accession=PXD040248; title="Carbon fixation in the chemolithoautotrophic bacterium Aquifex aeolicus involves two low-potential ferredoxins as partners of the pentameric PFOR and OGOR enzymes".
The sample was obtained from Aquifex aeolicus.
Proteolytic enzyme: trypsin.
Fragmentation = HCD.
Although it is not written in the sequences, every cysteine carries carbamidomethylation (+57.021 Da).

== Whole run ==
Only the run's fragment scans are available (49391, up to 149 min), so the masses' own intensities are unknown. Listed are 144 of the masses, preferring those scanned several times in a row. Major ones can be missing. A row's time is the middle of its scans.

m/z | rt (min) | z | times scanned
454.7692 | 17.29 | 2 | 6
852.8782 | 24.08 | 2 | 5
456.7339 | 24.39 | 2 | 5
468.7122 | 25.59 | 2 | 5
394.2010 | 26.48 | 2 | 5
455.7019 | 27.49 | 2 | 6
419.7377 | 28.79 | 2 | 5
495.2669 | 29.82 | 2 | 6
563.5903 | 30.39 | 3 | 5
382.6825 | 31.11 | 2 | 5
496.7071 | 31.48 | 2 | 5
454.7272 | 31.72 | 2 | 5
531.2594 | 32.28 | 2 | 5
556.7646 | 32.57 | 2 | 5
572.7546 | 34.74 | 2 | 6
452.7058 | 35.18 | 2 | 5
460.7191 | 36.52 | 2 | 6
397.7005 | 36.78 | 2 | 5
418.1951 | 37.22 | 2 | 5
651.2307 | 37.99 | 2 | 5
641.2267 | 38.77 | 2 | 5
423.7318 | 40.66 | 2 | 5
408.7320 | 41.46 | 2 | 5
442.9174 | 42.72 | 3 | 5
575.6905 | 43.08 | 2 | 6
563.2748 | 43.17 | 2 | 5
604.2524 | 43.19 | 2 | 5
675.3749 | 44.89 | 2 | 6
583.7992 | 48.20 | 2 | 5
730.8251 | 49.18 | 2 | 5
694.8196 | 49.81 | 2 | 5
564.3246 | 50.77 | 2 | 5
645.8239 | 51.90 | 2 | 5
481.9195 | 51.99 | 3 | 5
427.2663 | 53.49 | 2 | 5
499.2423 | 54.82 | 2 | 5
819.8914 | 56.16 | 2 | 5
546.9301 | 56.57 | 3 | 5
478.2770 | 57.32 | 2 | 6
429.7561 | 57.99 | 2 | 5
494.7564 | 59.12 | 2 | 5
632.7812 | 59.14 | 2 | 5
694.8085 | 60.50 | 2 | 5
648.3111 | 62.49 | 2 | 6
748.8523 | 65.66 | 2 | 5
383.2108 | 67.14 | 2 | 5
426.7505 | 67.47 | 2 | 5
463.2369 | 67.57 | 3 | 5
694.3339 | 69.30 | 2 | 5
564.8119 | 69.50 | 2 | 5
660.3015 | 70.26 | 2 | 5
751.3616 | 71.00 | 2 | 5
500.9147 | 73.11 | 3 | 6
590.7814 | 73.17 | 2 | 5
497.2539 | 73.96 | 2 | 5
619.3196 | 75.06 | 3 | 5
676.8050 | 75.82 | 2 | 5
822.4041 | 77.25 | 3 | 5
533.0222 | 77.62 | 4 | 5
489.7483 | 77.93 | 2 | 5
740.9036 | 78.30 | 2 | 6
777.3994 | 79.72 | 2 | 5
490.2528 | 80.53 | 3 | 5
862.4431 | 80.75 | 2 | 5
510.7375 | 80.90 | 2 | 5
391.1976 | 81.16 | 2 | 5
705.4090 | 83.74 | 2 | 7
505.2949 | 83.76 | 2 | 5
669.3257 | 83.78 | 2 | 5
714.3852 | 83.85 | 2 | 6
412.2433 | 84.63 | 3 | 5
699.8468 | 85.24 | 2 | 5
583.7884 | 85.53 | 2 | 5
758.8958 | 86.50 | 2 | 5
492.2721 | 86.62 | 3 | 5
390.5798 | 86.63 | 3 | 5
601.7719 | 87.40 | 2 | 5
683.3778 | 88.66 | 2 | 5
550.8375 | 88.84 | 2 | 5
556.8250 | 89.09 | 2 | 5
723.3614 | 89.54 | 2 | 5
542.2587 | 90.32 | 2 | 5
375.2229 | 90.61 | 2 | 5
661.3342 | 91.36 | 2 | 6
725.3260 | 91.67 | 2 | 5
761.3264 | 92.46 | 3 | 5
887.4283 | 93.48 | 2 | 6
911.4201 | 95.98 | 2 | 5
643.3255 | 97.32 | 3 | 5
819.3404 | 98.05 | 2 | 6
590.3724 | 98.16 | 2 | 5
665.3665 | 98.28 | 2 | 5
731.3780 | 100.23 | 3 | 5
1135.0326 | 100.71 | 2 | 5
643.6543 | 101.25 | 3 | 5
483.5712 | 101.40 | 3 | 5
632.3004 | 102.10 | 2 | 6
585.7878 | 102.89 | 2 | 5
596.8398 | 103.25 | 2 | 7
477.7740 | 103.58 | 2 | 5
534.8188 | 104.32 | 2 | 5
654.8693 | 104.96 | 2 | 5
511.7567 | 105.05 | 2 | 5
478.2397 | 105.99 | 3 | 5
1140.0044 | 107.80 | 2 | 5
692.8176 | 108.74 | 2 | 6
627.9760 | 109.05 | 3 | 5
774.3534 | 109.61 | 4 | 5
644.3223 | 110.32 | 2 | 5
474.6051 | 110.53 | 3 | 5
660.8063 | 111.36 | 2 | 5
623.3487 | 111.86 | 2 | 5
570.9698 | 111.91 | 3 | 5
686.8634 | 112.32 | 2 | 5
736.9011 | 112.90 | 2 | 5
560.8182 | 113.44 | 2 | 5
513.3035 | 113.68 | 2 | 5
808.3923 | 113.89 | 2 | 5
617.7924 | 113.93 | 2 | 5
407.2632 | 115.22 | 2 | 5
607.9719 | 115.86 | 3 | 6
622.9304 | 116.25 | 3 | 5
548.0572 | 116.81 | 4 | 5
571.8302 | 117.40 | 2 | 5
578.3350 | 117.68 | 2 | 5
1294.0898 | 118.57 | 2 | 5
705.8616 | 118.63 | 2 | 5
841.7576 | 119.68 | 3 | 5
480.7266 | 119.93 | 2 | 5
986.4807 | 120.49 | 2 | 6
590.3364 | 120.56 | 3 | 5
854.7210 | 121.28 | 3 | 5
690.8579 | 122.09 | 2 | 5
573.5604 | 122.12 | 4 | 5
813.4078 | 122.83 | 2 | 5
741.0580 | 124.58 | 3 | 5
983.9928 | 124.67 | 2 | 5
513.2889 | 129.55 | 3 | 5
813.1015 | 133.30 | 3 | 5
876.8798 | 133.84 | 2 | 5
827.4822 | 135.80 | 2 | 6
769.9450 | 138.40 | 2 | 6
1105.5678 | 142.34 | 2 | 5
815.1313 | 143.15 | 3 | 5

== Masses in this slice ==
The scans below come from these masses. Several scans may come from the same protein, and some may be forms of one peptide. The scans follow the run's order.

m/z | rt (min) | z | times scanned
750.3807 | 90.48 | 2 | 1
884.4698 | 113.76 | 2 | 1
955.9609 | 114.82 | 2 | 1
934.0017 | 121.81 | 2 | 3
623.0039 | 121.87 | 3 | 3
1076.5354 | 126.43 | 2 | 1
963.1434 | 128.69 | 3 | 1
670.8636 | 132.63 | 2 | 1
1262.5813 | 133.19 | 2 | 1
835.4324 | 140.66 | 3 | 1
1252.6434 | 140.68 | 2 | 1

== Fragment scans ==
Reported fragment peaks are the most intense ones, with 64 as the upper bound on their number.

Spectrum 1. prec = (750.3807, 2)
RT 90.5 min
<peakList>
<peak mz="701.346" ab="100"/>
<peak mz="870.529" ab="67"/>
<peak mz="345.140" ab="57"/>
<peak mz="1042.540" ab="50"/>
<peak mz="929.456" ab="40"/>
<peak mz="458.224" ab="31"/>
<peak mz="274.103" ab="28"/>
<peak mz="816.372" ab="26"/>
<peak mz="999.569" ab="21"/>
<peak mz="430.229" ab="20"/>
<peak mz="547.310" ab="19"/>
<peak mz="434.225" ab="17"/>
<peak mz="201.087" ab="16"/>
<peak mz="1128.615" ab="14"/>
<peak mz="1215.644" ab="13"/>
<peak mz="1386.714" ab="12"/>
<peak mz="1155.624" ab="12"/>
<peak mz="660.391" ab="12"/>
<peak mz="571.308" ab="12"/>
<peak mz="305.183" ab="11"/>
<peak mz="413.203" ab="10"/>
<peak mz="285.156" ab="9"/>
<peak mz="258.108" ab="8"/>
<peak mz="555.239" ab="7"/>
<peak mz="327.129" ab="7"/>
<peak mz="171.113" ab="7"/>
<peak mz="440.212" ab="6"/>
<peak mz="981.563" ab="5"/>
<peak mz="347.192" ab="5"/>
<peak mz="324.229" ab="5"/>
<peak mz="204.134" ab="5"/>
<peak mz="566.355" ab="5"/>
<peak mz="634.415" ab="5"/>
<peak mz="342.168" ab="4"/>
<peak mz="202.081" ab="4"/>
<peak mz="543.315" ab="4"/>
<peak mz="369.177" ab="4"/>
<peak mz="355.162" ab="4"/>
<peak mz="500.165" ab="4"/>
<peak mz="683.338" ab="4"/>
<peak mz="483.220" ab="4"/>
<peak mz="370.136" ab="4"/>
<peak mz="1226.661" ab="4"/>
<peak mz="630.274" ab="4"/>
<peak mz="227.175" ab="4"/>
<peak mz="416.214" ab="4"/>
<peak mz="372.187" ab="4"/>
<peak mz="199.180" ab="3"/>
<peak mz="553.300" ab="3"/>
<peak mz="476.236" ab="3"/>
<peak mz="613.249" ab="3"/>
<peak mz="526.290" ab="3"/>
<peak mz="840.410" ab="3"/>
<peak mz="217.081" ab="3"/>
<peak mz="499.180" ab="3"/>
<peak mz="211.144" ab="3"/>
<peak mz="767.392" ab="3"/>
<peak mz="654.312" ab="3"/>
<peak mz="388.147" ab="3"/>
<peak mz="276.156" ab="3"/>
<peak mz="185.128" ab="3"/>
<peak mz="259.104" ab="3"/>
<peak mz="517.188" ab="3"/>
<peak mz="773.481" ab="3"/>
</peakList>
Assignments: 276.16 (y2 +EK); 347.19 (y3 +A); 476.24 (y4 +E); 701.35 (y7 +PGA); 816.37 (y8 +D); 929.46 (y9 +I); 1042.54 (y10 +I); 1155.62 (y11 +I); 1226.66 (y12 +A); 274.10 (b3 +SGE); 345.14 (b4 +A); 458.22 (b5 +I); 571.31 (b6 +I); 683.34 (y7-H2O); 342.17 (y7-H2O(2+)); 327.13 (b4-H2O); 440.21 (b5-H2O); 553.30 (b6-H2O); 430.23 (a5); 543.32 (a6); 185.13 (int. AI); 199.18 (int. II-CO); 201.09 (int. EA); 227.18 (int. II); 258.11 (int. GEA); 355.16 (int. PGAE); 555.24 (int. PGAEAE)
Top hit: SGEAIIIDPGAEAEK
Confidence: almost certain, 99%
Alternatives: nothing close
Probably co-isolated: IGNSEEPIIIETGK (2+), giving 171.11 (b2); 204.13 (y2); 285.16 (b3); 305.18 (y3); 372.19 (b4); 434.23 (y4); 547.31 (y5); 630.27 (b6); 660.39 (y6); 840.41 (b8); 870.53 (y8); 999.57 (y9); 1128.62 (y10); 1215.64 (y11); 1386.71 (y13)

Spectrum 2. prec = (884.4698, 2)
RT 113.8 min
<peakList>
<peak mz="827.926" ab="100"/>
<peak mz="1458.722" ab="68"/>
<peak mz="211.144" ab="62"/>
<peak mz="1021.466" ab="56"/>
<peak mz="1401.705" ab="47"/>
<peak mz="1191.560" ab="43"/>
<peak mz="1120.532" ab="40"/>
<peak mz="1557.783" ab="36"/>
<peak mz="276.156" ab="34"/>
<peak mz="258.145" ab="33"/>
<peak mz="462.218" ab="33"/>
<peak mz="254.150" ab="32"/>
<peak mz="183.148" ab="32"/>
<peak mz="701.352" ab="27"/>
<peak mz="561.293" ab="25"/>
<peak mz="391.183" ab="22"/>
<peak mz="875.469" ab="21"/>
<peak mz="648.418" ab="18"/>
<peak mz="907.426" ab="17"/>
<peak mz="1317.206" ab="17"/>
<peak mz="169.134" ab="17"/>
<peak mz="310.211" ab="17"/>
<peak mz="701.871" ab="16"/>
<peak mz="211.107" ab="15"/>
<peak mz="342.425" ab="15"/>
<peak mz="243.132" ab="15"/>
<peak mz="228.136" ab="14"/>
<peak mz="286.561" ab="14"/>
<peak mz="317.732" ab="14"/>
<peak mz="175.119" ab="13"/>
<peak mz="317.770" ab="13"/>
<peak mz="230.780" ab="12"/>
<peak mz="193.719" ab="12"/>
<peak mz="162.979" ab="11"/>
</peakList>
Assignments: 276.16 (y2 +EK); 391.18 (y3 +D); 462.22 (y4 +A); 561.29 (y5 +V); 907.43 (y8 +CSV); 1021.47 (y9 +N); 1120.53 (y10 +V); 1191.56 (y11 +A); 1401.71 (y13 +PI); 701.35 (y13(2+)); 1458.72 (y14 +G); 1557.78 (y15 +V); 827.93 (y16(2+) +P); 211.14 (b2 +IP); 310.21 (b3 +V); 648.42 (b7); 258.15 (y2-H2O); 183.15 (a2); 875.47 (p-H2O(2+)); 254.15 (int. PVG)
Top hit: IPVGPIAVNCSVVADEK
Confidence: almost certain, 99%
Alternatives: nothing close

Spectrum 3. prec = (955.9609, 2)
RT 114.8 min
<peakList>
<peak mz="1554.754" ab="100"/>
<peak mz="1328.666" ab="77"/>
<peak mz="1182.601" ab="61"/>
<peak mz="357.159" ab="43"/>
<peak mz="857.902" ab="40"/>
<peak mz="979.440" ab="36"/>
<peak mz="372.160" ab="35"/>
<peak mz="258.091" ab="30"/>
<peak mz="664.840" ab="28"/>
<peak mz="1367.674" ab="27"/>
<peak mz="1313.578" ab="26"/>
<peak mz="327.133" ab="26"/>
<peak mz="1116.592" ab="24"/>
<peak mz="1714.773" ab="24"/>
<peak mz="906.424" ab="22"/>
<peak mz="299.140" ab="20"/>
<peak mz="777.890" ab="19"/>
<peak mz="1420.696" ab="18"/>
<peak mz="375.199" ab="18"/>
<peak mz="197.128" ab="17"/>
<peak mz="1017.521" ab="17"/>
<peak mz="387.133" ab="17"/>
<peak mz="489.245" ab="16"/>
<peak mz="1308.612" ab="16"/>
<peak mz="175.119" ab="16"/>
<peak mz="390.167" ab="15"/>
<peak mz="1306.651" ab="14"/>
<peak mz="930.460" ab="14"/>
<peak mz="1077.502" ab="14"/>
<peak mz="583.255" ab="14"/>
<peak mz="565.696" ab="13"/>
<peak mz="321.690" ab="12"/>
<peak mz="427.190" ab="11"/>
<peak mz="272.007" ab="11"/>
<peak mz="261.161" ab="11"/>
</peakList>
Assignments: 175.12 (y1 +R); 1017.52 (y9); 1116.59 (y10 +V); 1328.67 (y12 +PD); 664.84 (y12(2+)); 1554.75 (y14 +PE); 777.89 (y14(2+)); 1714.77 (y15 +C); 857.90 (y15(2+)); 906.42 (y16(2+) +P); 197.13 (b2 +VP); 357.16 (b3 +C); 583.26 (b5 +PE); 258.09 (int. PC); 387.13 (int. CPE)
Top hit: VPCPEPDVEISEGDVIR
Confidence: highly likely, 90%
Alternatives: nothing close

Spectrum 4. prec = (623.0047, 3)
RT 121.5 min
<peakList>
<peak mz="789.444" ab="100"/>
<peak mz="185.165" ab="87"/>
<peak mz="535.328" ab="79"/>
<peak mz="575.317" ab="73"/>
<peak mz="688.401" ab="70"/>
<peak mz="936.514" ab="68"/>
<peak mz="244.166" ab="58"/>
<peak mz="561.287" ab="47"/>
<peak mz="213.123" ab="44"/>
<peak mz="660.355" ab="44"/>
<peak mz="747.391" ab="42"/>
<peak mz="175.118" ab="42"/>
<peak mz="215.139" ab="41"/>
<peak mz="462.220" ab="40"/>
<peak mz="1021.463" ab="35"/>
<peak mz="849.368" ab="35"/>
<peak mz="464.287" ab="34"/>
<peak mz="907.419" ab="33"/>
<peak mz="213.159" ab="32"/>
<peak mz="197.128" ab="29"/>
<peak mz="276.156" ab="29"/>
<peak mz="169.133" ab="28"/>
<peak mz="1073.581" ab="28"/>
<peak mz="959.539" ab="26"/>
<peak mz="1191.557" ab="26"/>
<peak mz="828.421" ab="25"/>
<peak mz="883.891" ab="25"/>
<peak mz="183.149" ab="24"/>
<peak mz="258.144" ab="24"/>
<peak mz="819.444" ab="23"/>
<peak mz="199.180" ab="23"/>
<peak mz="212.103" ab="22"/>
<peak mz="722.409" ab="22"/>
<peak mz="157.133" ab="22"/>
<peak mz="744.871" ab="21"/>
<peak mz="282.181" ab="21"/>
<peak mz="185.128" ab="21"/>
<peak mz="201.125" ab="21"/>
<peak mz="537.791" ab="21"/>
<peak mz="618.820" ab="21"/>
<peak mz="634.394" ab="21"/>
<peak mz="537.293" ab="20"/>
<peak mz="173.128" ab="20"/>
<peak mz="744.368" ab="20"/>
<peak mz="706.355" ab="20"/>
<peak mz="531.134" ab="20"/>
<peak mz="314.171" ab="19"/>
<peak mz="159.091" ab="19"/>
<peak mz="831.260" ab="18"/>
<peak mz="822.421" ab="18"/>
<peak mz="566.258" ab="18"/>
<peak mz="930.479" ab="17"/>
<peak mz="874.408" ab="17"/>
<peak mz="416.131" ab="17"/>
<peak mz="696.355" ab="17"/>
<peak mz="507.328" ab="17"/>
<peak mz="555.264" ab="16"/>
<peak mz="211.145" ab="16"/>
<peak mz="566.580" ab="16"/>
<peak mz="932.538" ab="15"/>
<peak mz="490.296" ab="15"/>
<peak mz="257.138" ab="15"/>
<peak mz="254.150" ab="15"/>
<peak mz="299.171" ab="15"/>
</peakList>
Against scan 2, the neutral mass is about 99.07 Da heavier. Shared peaks include that scan's y2, y4, y5, y8, y9 and y11.
Assignments: 276.16 (y2 +EK); 462.22 (y4 +AD); 561.29 (y5 +V); 660.36 (y6 +V); 747.39 (y7 +S); 907.42 (y8 +C); 1021.46 (y9 +N); 1191.56 (y11 +AV); 213.16 (b2 +VI); 258.14 (y2-H2O); 185.17 (a2); 254.15 (int. PVG); 282.18 (int. PIA); 464.29 (int. PVGPI); 535.33 (int. PVGPIA)
Top hit: VIPVGPIAVNCSVVADEK
Confidence: almost certain, 99%
Alternatives: nothing close

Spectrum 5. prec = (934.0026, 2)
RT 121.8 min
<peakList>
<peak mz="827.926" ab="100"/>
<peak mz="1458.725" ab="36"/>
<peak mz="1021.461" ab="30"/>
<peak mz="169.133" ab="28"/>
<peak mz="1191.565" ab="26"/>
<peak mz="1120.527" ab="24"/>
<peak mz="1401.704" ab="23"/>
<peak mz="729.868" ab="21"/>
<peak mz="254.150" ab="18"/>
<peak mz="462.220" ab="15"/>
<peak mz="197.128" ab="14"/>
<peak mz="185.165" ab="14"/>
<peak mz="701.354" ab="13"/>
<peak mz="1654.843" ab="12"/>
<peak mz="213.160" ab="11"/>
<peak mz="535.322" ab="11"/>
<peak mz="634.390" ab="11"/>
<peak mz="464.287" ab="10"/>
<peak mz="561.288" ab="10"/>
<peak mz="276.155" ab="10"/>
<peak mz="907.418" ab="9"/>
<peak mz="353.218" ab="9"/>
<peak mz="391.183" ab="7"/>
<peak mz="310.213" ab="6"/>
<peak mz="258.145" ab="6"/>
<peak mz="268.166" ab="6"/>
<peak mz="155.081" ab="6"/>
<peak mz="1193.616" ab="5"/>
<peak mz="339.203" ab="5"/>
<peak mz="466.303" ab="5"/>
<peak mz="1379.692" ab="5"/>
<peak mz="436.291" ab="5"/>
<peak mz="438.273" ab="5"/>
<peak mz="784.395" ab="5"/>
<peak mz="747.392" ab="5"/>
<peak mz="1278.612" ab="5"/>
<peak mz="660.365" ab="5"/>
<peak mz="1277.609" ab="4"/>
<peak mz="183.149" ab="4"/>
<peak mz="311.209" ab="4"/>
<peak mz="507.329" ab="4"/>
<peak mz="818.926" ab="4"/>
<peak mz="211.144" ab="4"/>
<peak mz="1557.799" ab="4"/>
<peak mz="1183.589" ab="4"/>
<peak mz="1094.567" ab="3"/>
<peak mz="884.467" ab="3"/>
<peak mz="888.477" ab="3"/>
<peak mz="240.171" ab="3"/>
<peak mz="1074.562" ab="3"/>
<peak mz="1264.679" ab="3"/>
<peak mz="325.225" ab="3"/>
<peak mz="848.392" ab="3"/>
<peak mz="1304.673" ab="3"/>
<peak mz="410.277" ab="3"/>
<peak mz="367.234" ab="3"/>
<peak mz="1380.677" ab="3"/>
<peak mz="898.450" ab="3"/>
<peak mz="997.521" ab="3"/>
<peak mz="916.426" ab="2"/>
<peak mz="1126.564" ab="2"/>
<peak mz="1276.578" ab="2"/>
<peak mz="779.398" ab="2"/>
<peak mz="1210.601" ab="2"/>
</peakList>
Same neutral mass as scan 4, at another charge and at about the same time. The peaks in common include scan 4's b2, y2, y4, y5, y7, y8, y9 and y11.
Assignments: 276.16 (y2 +EK); 391.18 (y3 +D); 462.22 (y4 +A); 561.29 (y5 +V); 747.39 (y7 +SV); 907.42 (y8 +C); 1021.46 (y9 +N); 1120.53 (y10 +V); 1191.57 (y11 +A); 1401.70 (y13 +PI); 701.35 (y13(2+)); 1458.73 (y14 +G); 729.87 (y14(2+)); 1557.80 (y15 +V); 779.40 (y15(2+)); 1654.84 (y16 +P); 827.93 (y16(2+)); 884.47 (y17(2+) +I); 213.16 (b2 +VI); 310.21 (b3 +P); 466.30 (b5 +VG); 258.15 (y2-H2O); 818.93 (y16-H2O(2+)); 185.17 (a2); 155.08 (int. GP); 169.13 (int. PV-CO); 183.15 (int. IP-CO); 197.13 (int. PV); 211.14 (int. IP); 254.15 (int. PVG); 268.17 (int. GPI); 339.20 (int. GPIA); 367.23 (int. IPVG); 464.29 (int. PVGPI); 535.32 (int. PVGPIA)
Top hit: VIPVGPIAVNCSVVADEK
Confidence: almost certain, 99%
Alternatives: nothing close

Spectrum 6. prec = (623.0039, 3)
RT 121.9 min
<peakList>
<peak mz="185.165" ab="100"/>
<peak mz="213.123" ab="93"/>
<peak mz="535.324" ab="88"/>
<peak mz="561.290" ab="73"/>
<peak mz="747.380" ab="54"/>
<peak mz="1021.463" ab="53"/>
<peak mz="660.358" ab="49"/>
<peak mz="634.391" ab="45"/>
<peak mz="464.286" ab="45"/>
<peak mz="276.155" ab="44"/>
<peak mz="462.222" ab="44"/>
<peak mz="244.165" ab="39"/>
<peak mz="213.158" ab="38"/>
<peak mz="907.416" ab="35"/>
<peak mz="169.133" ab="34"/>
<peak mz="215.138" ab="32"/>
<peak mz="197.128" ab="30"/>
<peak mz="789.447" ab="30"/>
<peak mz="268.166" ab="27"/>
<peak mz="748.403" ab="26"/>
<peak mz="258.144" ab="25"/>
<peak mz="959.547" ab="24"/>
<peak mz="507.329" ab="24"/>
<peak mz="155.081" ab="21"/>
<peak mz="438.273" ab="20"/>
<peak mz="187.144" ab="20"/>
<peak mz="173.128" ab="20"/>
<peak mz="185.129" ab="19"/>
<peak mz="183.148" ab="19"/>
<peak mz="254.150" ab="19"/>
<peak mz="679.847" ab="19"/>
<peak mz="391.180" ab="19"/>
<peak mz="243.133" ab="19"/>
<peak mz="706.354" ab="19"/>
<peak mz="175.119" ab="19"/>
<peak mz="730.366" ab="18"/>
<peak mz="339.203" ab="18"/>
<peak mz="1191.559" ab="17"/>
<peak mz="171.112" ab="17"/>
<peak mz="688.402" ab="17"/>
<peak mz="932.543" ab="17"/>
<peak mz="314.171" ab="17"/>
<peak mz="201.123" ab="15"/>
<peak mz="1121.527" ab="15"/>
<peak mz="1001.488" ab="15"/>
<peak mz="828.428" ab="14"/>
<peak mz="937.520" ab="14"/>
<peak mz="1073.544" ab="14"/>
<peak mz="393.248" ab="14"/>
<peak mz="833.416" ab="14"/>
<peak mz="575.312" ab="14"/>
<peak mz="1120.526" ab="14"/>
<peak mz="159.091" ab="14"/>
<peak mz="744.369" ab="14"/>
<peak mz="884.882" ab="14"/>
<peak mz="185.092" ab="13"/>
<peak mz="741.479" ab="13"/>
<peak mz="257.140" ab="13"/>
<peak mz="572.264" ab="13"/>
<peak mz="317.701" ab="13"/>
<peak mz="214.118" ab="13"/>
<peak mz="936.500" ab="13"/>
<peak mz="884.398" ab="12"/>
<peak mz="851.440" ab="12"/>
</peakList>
Same neutral mass as scan 5, at another charge and at about the same time. The peaks in common include that scan's y3, y4, y5, y7, y8, y9, y10 and y11.
Assignments: 276.16 (y2 +EK); 391.18 (y3 +D); 462.22 (y4 +A); 561.29 (y5 +V); 660.36 (y6 +V); 747.38 (y7 +S); 907.42 (y8 +C); 1021.46 (y9 +N); 1120.53 (y10 +V); 1191.56 (y11 +A); 213.16 (b2 +VI); 258.14 (y2-H2O); 730.37 (y7-NH3); 185.17 (a2); 254.15 (int. PVG); 268.17 (int. GPI); 339.20 (int. GPIA); 464.29 (int. PVGPI); 535.32 (int. PVGPIA); 1121.53 (y10 iso1)
Top hit: VIPVGPIAVNCSVVADEK
Confidence: almost certain, 99%
Alternatives: nothing close

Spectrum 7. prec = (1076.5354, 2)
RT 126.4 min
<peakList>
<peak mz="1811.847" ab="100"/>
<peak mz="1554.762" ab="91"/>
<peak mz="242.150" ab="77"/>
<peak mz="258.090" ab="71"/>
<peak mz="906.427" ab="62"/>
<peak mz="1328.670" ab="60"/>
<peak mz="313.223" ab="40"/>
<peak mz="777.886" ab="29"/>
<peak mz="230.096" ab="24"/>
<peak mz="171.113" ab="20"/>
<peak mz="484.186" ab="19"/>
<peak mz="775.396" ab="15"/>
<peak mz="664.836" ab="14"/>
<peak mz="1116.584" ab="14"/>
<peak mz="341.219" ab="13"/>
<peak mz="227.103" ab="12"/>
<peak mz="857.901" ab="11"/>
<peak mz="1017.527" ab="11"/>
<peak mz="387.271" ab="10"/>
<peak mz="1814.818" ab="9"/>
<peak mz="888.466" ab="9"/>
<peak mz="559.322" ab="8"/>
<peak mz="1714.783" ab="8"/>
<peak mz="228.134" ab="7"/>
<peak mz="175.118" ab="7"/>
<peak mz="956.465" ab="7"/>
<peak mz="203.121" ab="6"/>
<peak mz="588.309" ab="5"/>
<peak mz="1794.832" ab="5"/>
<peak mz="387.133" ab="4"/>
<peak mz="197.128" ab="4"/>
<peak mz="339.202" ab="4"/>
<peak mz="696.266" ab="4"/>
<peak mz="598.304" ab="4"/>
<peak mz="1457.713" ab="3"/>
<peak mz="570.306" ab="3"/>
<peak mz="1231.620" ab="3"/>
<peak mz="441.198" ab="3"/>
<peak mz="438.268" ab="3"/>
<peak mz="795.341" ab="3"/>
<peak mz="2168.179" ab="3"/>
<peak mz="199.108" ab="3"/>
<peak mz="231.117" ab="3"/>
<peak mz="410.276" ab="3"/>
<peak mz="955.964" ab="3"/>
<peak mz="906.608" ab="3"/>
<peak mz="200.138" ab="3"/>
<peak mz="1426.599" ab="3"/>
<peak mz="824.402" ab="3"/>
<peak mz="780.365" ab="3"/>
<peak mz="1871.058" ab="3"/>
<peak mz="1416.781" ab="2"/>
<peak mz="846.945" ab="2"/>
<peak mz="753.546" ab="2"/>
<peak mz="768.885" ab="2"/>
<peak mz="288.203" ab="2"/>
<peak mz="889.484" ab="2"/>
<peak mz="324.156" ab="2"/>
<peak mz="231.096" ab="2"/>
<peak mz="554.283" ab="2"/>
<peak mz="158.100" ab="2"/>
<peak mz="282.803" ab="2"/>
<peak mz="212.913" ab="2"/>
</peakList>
Against scan 3, the neutral mass is about 241.15 Da heavier. The peaks in common include scan 3's y10, y12, y12(2+), y14, y14(2+), y15, y15(2+) and y16(2+). Shifted by that mass: that scan's b2 to 438.27 (b5 here), b3 to 598.30 (b6 here), b5 to 824.40 (b8 here).
Assignments: 175.12 (y1 +R); 288.20 (y2 +I); 387.27 (y3 +V); 559.32 (y5 +GD); 775.40 (y7 +SE); 888.47 (y8 +I); 1017.53 (y9 +E); 1116.58 (y10 +V); 1231.62 (y11 +D); 1328.67 (y12 +P); 664.84 (y12(2+)); 1457.71 (y13 +E); 1554.76 (y14 +P); 777.89 (y14(2+)); 1714.78 (y15 +C); 857.90 (y15(2+)); 1811.85 (y16 +P); 906.43 (y16(2+)); 955.96 (y17(2+) +V); 171.11 (b2 +IG); 242.15 (b3 +A); 341.22 (b4 +V); 438.27 (b5 +P); 598.30 (b6 +C); 824.40 (b8 +PE); 768.89 (y14-H2O(2+)); 1794.83 (y16-NH3); 313.22 (a4); 410.28 (a5); 570.31 (a6); 197.13 (int. VP); 199.11 (int. PE-CO); 227.10 (int. PE); 228.13 (int. GAV); 230.10 (int. PC-CO); 258.09 (int. PC); 324.16 (int. PEP); 387.13 (int. CPE); 441.20 (int. EPDV); 484.19 (int. PCPE); 554.28 (int. PDVEI); 696.27 (int. PCPEPD); 956.47 (y17(2+) iso1)
Top hit: IGAVPCPEPDVEISEGDVIR
Confidence: almost certain, 99%
Alternatives: nothing close

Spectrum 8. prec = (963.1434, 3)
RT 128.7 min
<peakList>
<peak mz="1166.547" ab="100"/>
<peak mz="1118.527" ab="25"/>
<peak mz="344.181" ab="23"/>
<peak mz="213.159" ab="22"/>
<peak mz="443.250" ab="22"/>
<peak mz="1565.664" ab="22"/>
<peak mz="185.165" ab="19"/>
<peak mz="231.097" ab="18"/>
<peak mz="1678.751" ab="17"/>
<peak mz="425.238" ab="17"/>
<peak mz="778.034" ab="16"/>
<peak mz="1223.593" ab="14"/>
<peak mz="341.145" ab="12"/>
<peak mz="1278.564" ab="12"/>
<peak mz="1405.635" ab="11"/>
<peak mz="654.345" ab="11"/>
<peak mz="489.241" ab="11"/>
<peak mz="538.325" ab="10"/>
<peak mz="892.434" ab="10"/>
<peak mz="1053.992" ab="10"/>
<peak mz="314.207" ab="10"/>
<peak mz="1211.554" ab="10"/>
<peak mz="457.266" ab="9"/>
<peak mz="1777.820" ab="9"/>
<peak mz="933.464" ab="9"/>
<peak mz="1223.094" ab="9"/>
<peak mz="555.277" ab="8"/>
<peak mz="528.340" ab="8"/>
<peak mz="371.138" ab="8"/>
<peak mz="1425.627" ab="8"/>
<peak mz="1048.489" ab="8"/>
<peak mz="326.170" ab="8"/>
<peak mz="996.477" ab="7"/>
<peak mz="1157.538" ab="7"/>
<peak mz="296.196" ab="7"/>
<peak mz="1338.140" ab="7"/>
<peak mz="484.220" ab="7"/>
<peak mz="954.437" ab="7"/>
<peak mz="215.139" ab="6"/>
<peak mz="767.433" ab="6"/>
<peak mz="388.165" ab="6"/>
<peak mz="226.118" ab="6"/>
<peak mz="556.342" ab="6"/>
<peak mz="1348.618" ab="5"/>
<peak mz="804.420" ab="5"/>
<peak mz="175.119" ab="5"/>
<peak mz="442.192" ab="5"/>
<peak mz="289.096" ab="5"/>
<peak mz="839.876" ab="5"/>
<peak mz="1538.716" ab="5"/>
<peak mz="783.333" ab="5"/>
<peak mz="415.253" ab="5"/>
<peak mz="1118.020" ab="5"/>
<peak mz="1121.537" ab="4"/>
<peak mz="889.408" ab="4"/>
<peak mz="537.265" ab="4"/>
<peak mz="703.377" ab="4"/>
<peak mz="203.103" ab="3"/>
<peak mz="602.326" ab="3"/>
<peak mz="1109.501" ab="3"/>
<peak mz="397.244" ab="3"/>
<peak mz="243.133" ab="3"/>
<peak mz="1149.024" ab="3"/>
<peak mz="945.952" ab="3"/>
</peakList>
Assignments: 175.12 (y1 +R); 489.24 (y4 +GQE); 602.33 (y5 +I); 703.38 (y6 +T); 804.42 (y7 +T); 933.46 (y8 +E); 1048.49 (y9 +D); 1211.55 (y10 +Y); 1348.62 (y11 +H); 1405.64 (y12 +G); 1565.66 (y13 +C); 783.33 (y13(2+)); 1678.75 (y14 +I); 839.88 (y14(2+)); 1777.82 (y15 +V); 889.41 (y15(2+)); 945.95 (y16(2+) +L); 996.48 (y17(2+) +T); 1053.99 (y18(2+) +D); 1118.02 (y19(2+) +Q); 1166.55 (y20(2+) +P); 1223.09 (y21(2+) +L); 1338.14 (y23(2+) +TE); 213.16 (b2 +VL); 314.21 (b3 +T); 443.25 (b4 +E); 1109.50 (y19-NH3(2+)); 1157.54 (y20-H2O(2+)); 296.20 (b3-H2O); 425.24 (b4-H2O); 538.33 (b5-H2O); 185.17 (a2); 415.25 (a4); 203.10 (int. TT); 215.14 (int. LT); 226.12 (int. PQ); 231.10 (int. TE); 243.13 (int. EL); 326.17 (int. LTE-H2O); 341.15 (int. PQD); 344.18 (int. LTE); 442.19 (int. PQDT); 457.27 (int. LTEL); 555.28 (int. PQDTL); 654.35 (int. PQDTLV); 1223.59 (y21(2+) iso1)
Top hit: VLTELPQDTLVICGHYDETTIGQER
Confidence: almost certain, 99%
Alternatives: nothing close

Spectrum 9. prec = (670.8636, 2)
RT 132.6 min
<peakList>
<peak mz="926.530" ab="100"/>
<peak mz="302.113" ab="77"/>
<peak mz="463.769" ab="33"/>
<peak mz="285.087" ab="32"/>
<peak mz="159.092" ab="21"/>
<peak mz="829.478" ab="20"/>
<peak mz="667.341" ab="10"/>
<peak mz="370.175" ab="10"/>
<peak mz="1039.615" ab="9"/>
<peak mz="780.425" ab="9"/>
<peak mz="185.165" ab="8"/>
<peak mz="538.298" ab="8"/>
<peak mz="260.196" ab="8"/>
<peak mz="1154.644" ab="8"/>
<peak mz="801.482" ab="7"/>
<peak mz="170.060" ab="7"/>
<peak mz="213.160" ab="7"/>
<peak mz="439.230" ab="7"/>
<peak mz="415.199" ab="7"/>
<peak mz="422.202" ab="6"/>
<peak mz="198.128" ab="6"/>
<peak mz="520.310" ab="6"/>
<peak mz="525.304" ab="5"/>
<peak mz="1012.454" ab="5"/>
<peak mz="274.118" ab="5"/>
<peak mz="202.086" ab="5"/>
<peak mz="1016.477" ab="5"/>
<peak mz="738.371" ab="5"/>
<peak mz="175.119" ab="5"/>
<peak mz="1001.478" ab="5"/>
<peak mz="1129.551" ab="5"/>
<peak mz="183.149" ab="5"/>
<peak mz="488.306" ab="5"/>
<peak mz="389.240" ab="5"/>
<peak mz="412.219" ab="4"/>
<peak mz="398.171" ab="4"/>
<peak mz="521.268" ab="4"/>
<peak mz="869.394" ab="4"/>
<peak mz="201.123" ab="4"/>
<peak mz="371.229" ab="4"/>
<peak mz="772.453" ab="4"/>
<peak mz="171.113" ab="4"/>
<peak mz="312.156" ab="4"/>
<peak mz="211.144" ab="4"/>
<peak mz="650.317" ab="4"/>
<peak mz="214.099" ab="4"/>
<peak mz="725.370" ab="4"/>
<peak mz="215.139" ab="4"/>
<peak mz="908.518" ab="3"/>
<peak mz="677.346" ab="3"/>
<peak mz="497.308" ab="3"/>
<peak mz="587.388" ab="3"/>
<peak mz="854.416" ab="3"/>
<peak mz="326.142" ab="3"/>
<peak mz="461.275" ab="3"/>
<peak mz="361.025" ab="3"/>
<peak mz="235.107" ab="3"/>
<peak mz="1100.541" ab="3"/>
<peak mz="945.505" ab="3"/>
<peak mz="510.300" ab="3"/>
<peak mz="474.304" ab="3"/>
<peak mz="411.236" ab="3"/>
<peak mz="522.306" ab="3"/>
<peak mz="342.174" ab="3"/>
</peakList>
Assignments: 260.20 (y2 +LK); 389.24 (y3 +E); 488.31 (y4 +V); 772.45 (y7 +GNL); 829.48 (y8 +G); 926.53 (y9 +P); 463.77 (y9(2+)); 1039.62 (y10 +L); 520.31 (y10(2+)); 1154.64 (y11 +D); 302.11 (b2 +WD); 415.20 (b3 +L); 371.23 (y3-H2O); 908.52 (y9-H2O); 274.12 (a2); 183.15 (int. LP-CO); 185.17 (int. LV-CO); 211.14 (int. LP); 213.16 (int. LV); 342.17 (int. GGNL); 439.23 (int. PGGNL); 538.30 (int. PGGNLV); 159.09 (immonium W)
Top hit: WDLPGGNLVELK
Confidence: almost certain, 99%
Alternatives: nothing close
Probably co-isolated: EAYDMFGVVFEGHENLR (3+), giving 175.12 (y1); 725.37 (y6); 854.42 (y7); 1001.48 (y8); 1100.54 (y9)

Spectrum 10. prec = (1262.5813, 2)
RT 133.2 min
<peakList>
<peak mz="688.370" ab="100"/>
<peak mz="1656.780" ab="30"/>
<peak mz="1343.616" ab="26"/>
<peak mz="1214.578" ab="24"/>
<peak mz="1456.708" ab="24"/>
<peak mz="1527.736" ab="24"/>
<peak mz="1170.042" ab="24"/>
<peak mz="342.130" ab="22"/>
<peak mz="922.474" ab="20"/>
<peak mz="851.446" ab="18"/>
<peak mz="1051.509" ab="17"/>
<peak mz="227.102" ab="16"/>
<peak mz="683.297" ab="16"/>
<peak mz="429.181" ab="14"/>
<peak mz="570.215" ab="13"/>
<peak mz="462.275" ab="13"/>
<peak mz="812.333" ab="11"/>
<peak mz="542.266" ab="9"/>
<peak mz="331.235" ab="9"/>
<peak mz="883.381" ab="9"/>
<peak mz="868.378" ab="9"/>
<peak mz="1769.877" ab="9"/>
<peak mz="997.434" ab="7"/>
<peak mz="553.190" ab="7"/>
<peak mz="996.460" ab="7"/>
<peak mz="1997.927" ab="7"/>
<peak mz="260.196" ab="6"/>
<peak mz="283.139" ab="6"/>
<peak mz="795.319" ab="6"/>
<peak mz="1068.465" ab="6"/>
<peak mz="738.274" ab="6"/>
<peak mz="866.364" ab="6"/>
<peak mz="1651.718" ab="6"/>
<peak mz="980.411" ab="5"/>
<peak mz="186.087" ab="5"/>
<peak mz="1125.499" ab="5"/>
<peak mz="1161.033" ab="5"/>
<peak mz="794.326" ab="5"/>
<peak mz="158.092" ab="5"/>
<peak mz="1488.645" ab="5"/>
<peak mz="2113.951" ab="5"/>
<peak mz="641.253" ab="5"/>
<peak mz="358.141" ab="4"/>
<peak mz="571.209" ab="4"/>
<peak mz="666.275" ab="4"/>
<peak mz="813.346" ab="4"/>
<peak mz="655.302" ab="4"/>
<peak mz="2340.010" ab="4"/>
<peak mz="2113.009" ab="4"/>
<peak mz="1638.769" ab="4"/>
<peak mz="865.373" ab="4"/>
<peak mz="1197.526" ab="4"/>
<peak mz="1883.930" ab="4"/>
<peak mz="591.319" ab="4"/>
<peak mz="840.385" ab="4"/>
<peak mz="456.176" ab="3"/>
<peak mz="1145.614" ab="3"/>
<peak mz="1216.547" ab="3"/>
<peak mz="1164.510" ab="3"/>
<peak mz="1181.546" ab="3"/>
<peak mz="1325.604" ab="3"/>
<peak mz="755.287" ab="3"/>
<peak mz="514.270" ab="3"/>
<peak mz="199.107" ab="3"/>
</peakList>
Assignments: 260.20 (y2 +IK); 331.24 (y3 +A); 462.28 (y4 +M); 591.32 (y5 +E); 688.37 (y6 +P); 851.45 (y7 +Y); 922.47 (y8 +A); 1051.51 (y9 +E); 1214.58 (y10 +Y); 1343.62 (y11 +E); 1456.71 (y12 +L); 1527.74 (y13 +A); 1656.78 (y14 +E); 1769.88 (y15 +I); 1883.93 (y16 +N); 1997.93 (y18 +GG); 2113.01 (y19 +D); 1170.04 (y21(2+) +PE); 186.09 (b2 +NA); 283.14 (b3 +P); 641.25 (b7); 755.29 (b8 +N); 868.38 (b9 +I); 997.43 (b10 +E); 1068.47 (b11 +A); 1181.55 (b12 +L); 1325.60 (y11-H2O); 1638.77 (y14-H2O); 1161.03 (y21-H2O(2+)); 738.27 (b8-NH3); 980.41 (b10-NH3); 1164.51 (b12-NH3); 158.09 (a2); 840.39 (a9); 199.11 (int. PE-CO); 227.10 (int. PE); 342.13 (int. PED); 358.14 (int. PEM); 429.18 (int. PEMA); 456.18 (int. PEDGG); 542.27 (int. PEMAI); 570.22 (int. PEDGGN)
Top hit: NAPEDGGNIEALEYEAYPEMAIK
Confidence: almost certain, 99%
Alternatives: nothing close

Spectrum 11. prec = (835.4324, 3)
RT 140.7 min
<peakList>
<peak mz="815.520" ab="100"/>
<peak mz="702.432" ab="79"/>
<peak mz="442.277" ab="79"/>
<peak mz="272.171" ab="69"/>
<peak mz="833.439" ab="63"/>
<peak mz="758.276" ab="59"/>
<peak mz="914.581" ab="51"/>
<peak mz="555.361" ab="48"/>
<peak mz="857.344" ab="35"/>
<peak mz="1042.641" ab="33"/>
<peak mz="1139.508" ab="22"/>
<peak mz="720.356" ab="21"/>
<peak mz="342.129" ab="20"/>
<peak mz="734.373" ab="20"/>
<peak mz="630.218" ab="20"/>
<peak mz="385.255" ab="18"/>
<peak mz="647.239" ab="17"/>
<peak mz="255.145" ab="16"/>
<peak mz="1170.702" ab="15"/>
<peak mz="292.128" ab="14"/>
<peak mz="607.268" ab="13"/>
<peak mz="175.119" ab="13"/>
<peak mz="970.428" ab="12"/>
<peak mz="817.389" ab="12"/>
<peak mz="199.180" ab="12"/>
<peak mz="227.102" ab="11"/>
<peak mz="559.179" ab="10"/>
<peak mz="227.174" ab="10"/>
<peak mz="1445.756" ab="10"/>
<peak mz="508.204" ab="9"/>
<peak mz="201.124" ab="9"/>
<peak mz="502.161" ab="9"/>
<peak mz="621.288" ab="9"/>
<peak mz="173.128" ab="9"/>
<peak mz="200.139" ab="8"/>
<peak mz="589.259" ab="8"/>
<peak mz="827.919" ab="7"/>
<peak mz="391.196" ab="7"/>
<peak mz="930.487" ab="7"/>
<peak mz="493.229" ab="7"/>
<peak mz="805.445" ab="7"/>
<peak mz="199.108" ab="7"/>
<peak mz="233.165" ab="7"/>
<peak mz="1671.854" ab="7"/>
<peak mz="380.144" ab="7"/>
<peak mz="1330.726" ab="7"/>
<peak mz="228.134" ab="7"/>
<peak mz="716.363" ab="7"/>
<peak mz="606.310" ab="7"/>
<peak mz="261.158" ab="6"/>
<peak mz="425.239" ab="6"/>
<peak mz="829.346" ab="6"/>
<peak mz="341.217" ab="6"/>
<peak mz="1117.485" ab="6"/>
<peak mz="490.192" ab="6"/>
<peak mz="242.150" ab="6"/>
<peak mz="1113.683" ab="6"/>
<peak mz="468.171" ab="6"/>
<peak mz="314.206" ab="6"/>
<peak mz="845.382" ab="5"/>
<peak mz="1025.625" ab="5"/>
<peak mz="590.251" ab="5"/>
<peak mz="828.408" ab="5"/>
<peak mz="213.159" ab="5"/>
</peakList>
Assignments: 175.12 (y1 +R); 272.17 (y2 +P); 385.26 (y3 +I); 442.28 (y4 +G); 555.36 (y5 +L); 702.43 (y6 +F); 815.52 (y7 +L); 914.58 (y8 +V); 1042.64 (y9 +Q); 1113.68 (y10 +A); 1170.70 (y11 +G); 1330.73 (y12 +C); 1445.76 (y13 +D); 1671.85 (y15 +PE); 227.17 (b2 +IL); 314.21 (b3 +S); 606.31 (b5 +EY); 734.37 (b6 +Q); 833.44 (b7 +V); 930.49 (b8 +P); 255.15 (y2-NH3); 1025.63 (y9-NH3); 827.92 (y15-NH3(2+)); 425.24 (b4-H2O); 716.36 (b6-H2O); 199.18 (a2); 805.45 (a7); 173.13 (int. LS-CO); 199.11 (int. PE-CO); 200.14 (int. QV-CO); 201.12 (int. LS); 213.16 (int. VL); 227.10 (int. PE); 228.13 (int. QV); 233.17 (int. LF-CO); 261.16 (int. LF); 292.13 (int. YQ); 341.22 (int. QVL); 342.13 (int. PED); 380.14 (int. SEY); 391.20 (int. YQV); 493.23 (int. LSEY); 502.16 (int. PEDC); 508.20 (int. SEYQ); 559.18 (int. PEDCG); 630.22 (int. PEDCGA)
Top hit: ILSEYQVPEDCGAQVLFLGIPR
Confidence: almost certain, 99%
Alternatives: nothing close

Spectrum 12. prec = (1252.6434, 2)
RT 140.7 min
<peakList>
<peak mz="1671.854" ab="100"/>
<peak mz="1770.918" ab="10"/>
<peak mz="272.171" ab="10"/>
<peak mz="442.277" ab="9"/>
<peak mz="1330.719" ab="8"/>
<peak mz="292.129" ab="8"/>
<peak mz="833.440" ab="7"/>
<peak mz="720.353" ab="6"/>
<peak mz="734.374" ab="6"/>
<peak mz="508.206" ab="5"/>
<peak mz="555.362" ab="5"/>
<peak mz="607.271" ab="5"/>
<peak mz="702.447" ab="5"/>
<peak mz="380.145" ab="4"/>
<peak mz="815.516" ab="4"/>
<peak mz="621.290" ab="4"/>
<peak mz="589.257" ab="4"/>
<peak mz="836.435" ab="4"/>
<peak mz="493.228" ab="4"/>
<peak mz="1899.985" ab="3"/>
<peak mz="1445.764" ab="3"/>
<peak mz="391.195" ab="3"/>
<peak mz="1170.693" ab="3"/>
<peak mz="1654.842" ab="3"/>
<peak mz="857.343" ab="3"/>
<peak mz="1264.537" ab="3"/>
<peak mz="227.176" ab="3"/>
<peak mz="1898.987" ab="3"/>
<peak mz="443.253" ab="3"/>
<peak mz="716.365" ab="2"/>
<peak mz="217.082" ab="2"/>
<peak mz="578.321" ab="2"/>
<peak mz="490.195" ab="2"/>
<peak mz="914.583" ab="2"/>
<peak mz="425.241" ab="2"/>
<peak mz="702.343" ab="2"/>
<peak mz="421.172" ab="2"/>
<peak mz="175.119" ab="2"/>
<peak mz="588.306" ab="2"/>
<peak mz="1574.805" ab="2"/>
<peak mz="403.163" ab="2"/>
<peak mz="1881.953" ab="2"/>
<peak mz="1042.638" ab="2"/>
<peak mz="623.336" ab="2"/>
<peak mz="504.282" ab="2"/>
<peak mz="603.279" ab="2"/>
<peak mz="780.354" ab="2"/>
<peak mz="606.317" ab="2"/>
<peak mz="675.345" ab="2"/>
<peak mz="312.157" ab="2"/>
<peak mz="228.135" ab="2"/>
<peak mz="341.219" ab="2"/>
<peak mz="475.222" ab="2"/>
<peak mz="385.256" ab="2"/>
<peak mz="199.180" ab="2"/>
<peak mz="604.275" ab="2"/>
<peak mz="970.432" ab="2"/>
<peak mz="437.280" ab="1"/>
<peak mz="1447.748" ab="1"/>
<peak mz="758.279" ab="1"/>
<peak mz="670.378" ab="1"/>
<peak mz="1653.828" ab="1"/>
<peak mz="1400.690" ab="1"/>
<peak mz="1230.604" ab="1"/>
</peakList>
The same neutral mass as scan 11, at another charge and at about the same time. Shared peaks include scan 11's y5, y7, y8, y9, y11, y12, y13 and y15.
Assignments: 175.12 (y1 +R); 272.17 (y2 +P); 385.26 (y3 +I); 442.28 (y4 +G); 555.36 (y5 +L); 815.52 (y7 +LF); 914.58 (y8 +V); 1042.64 (y9 +Q); 1170.69 (y11 +GA); 1330.72 (y12 +C); 1445.76 (y13 +D); 1574.81 (y14 +E); 1671.85 (y15 +P); 836.44 (y15(2+)); 1770.92 (y16 +V); 1898.99 (y17 +Q); 227.18 (b2 +IL); 443.25 (b4 +SE); 606.32 (b5 +Y); 734.37 (b6 +Q); 833.44 (b7 +V); 1653.83 (y15-H2O); 1654.84 (y15-NH3); 1881.95 (y17-NH3); 425.24 (b4-H2O); 588.31 (b5-H2O); 716.37 (b6-H2O); 199.18 (a2); 578.32 (a5); 217.08 (int. SE); 228.14 (int. QV); 292.13 (int. YQ); 341.22 (int. QVL); 380.15 (int. SEY); 391.20 (int. YQV); 403.16 (int. EYQ-H2O); 421.17 (int. EYQ); 493.23 (int. LSEY); 508.21 (int. SEYQ); 1899.99 (y17 iso1)
Top hit: ILSEYQVPEDCGAQVLFLGIPR
Confidence: almost certain, 99%
Alternatives: nothing close

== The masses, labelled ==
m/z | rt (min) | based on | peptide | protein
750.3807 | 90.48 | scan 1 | SGEAIIIDPGAEAEK | aq_2135
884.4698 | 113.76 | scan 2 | IPVGPIAVNCSVVADEK | aq_2135
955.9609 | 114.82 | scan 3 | VPCPEPDVEISEGDVIR | aq_2135
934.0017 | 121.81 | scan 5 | VIPVGPIAVNCSVVADEK | aq_2135
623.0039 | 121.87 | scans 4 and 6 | VIPVGPIAVNCSVVADEK | aq_2135
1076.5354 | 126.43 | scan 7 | IGAVPCPEPDVEISEGDVIR | aq_2135
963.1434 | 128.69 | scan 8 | VLTELPQDTLVICGHYDETTIGQER | aq_2135
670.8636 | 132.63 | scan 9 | WDLPGGNLVELK | aq_2135
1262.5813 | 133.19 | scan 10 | NAPEDGGNIEALEYEAYPEMAIK | moaE
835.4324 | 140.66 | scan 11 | ILSEYQVPEDCGAQVLFLGIPR | moaE
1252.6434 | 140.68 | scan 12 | ILSEYQVPEDCGAQVLFLGIPR | moaE

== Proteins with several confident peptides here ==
- Scans 1, 2, 3, 4, 5, 6, 7, 8 and 9: 7 peptides of Uncharacterized protein aq_2135 (aq_2135, O67893). These scans cover residues 5-37, 96-115, 158-169 and 175-199 of its 211 residues.
- Scans 10, 11 and 12: 2 peptides of Molybdopterin synthase catalytic subunit (moaE, O67928). These scans cover residues 21-65 of its 154 residues.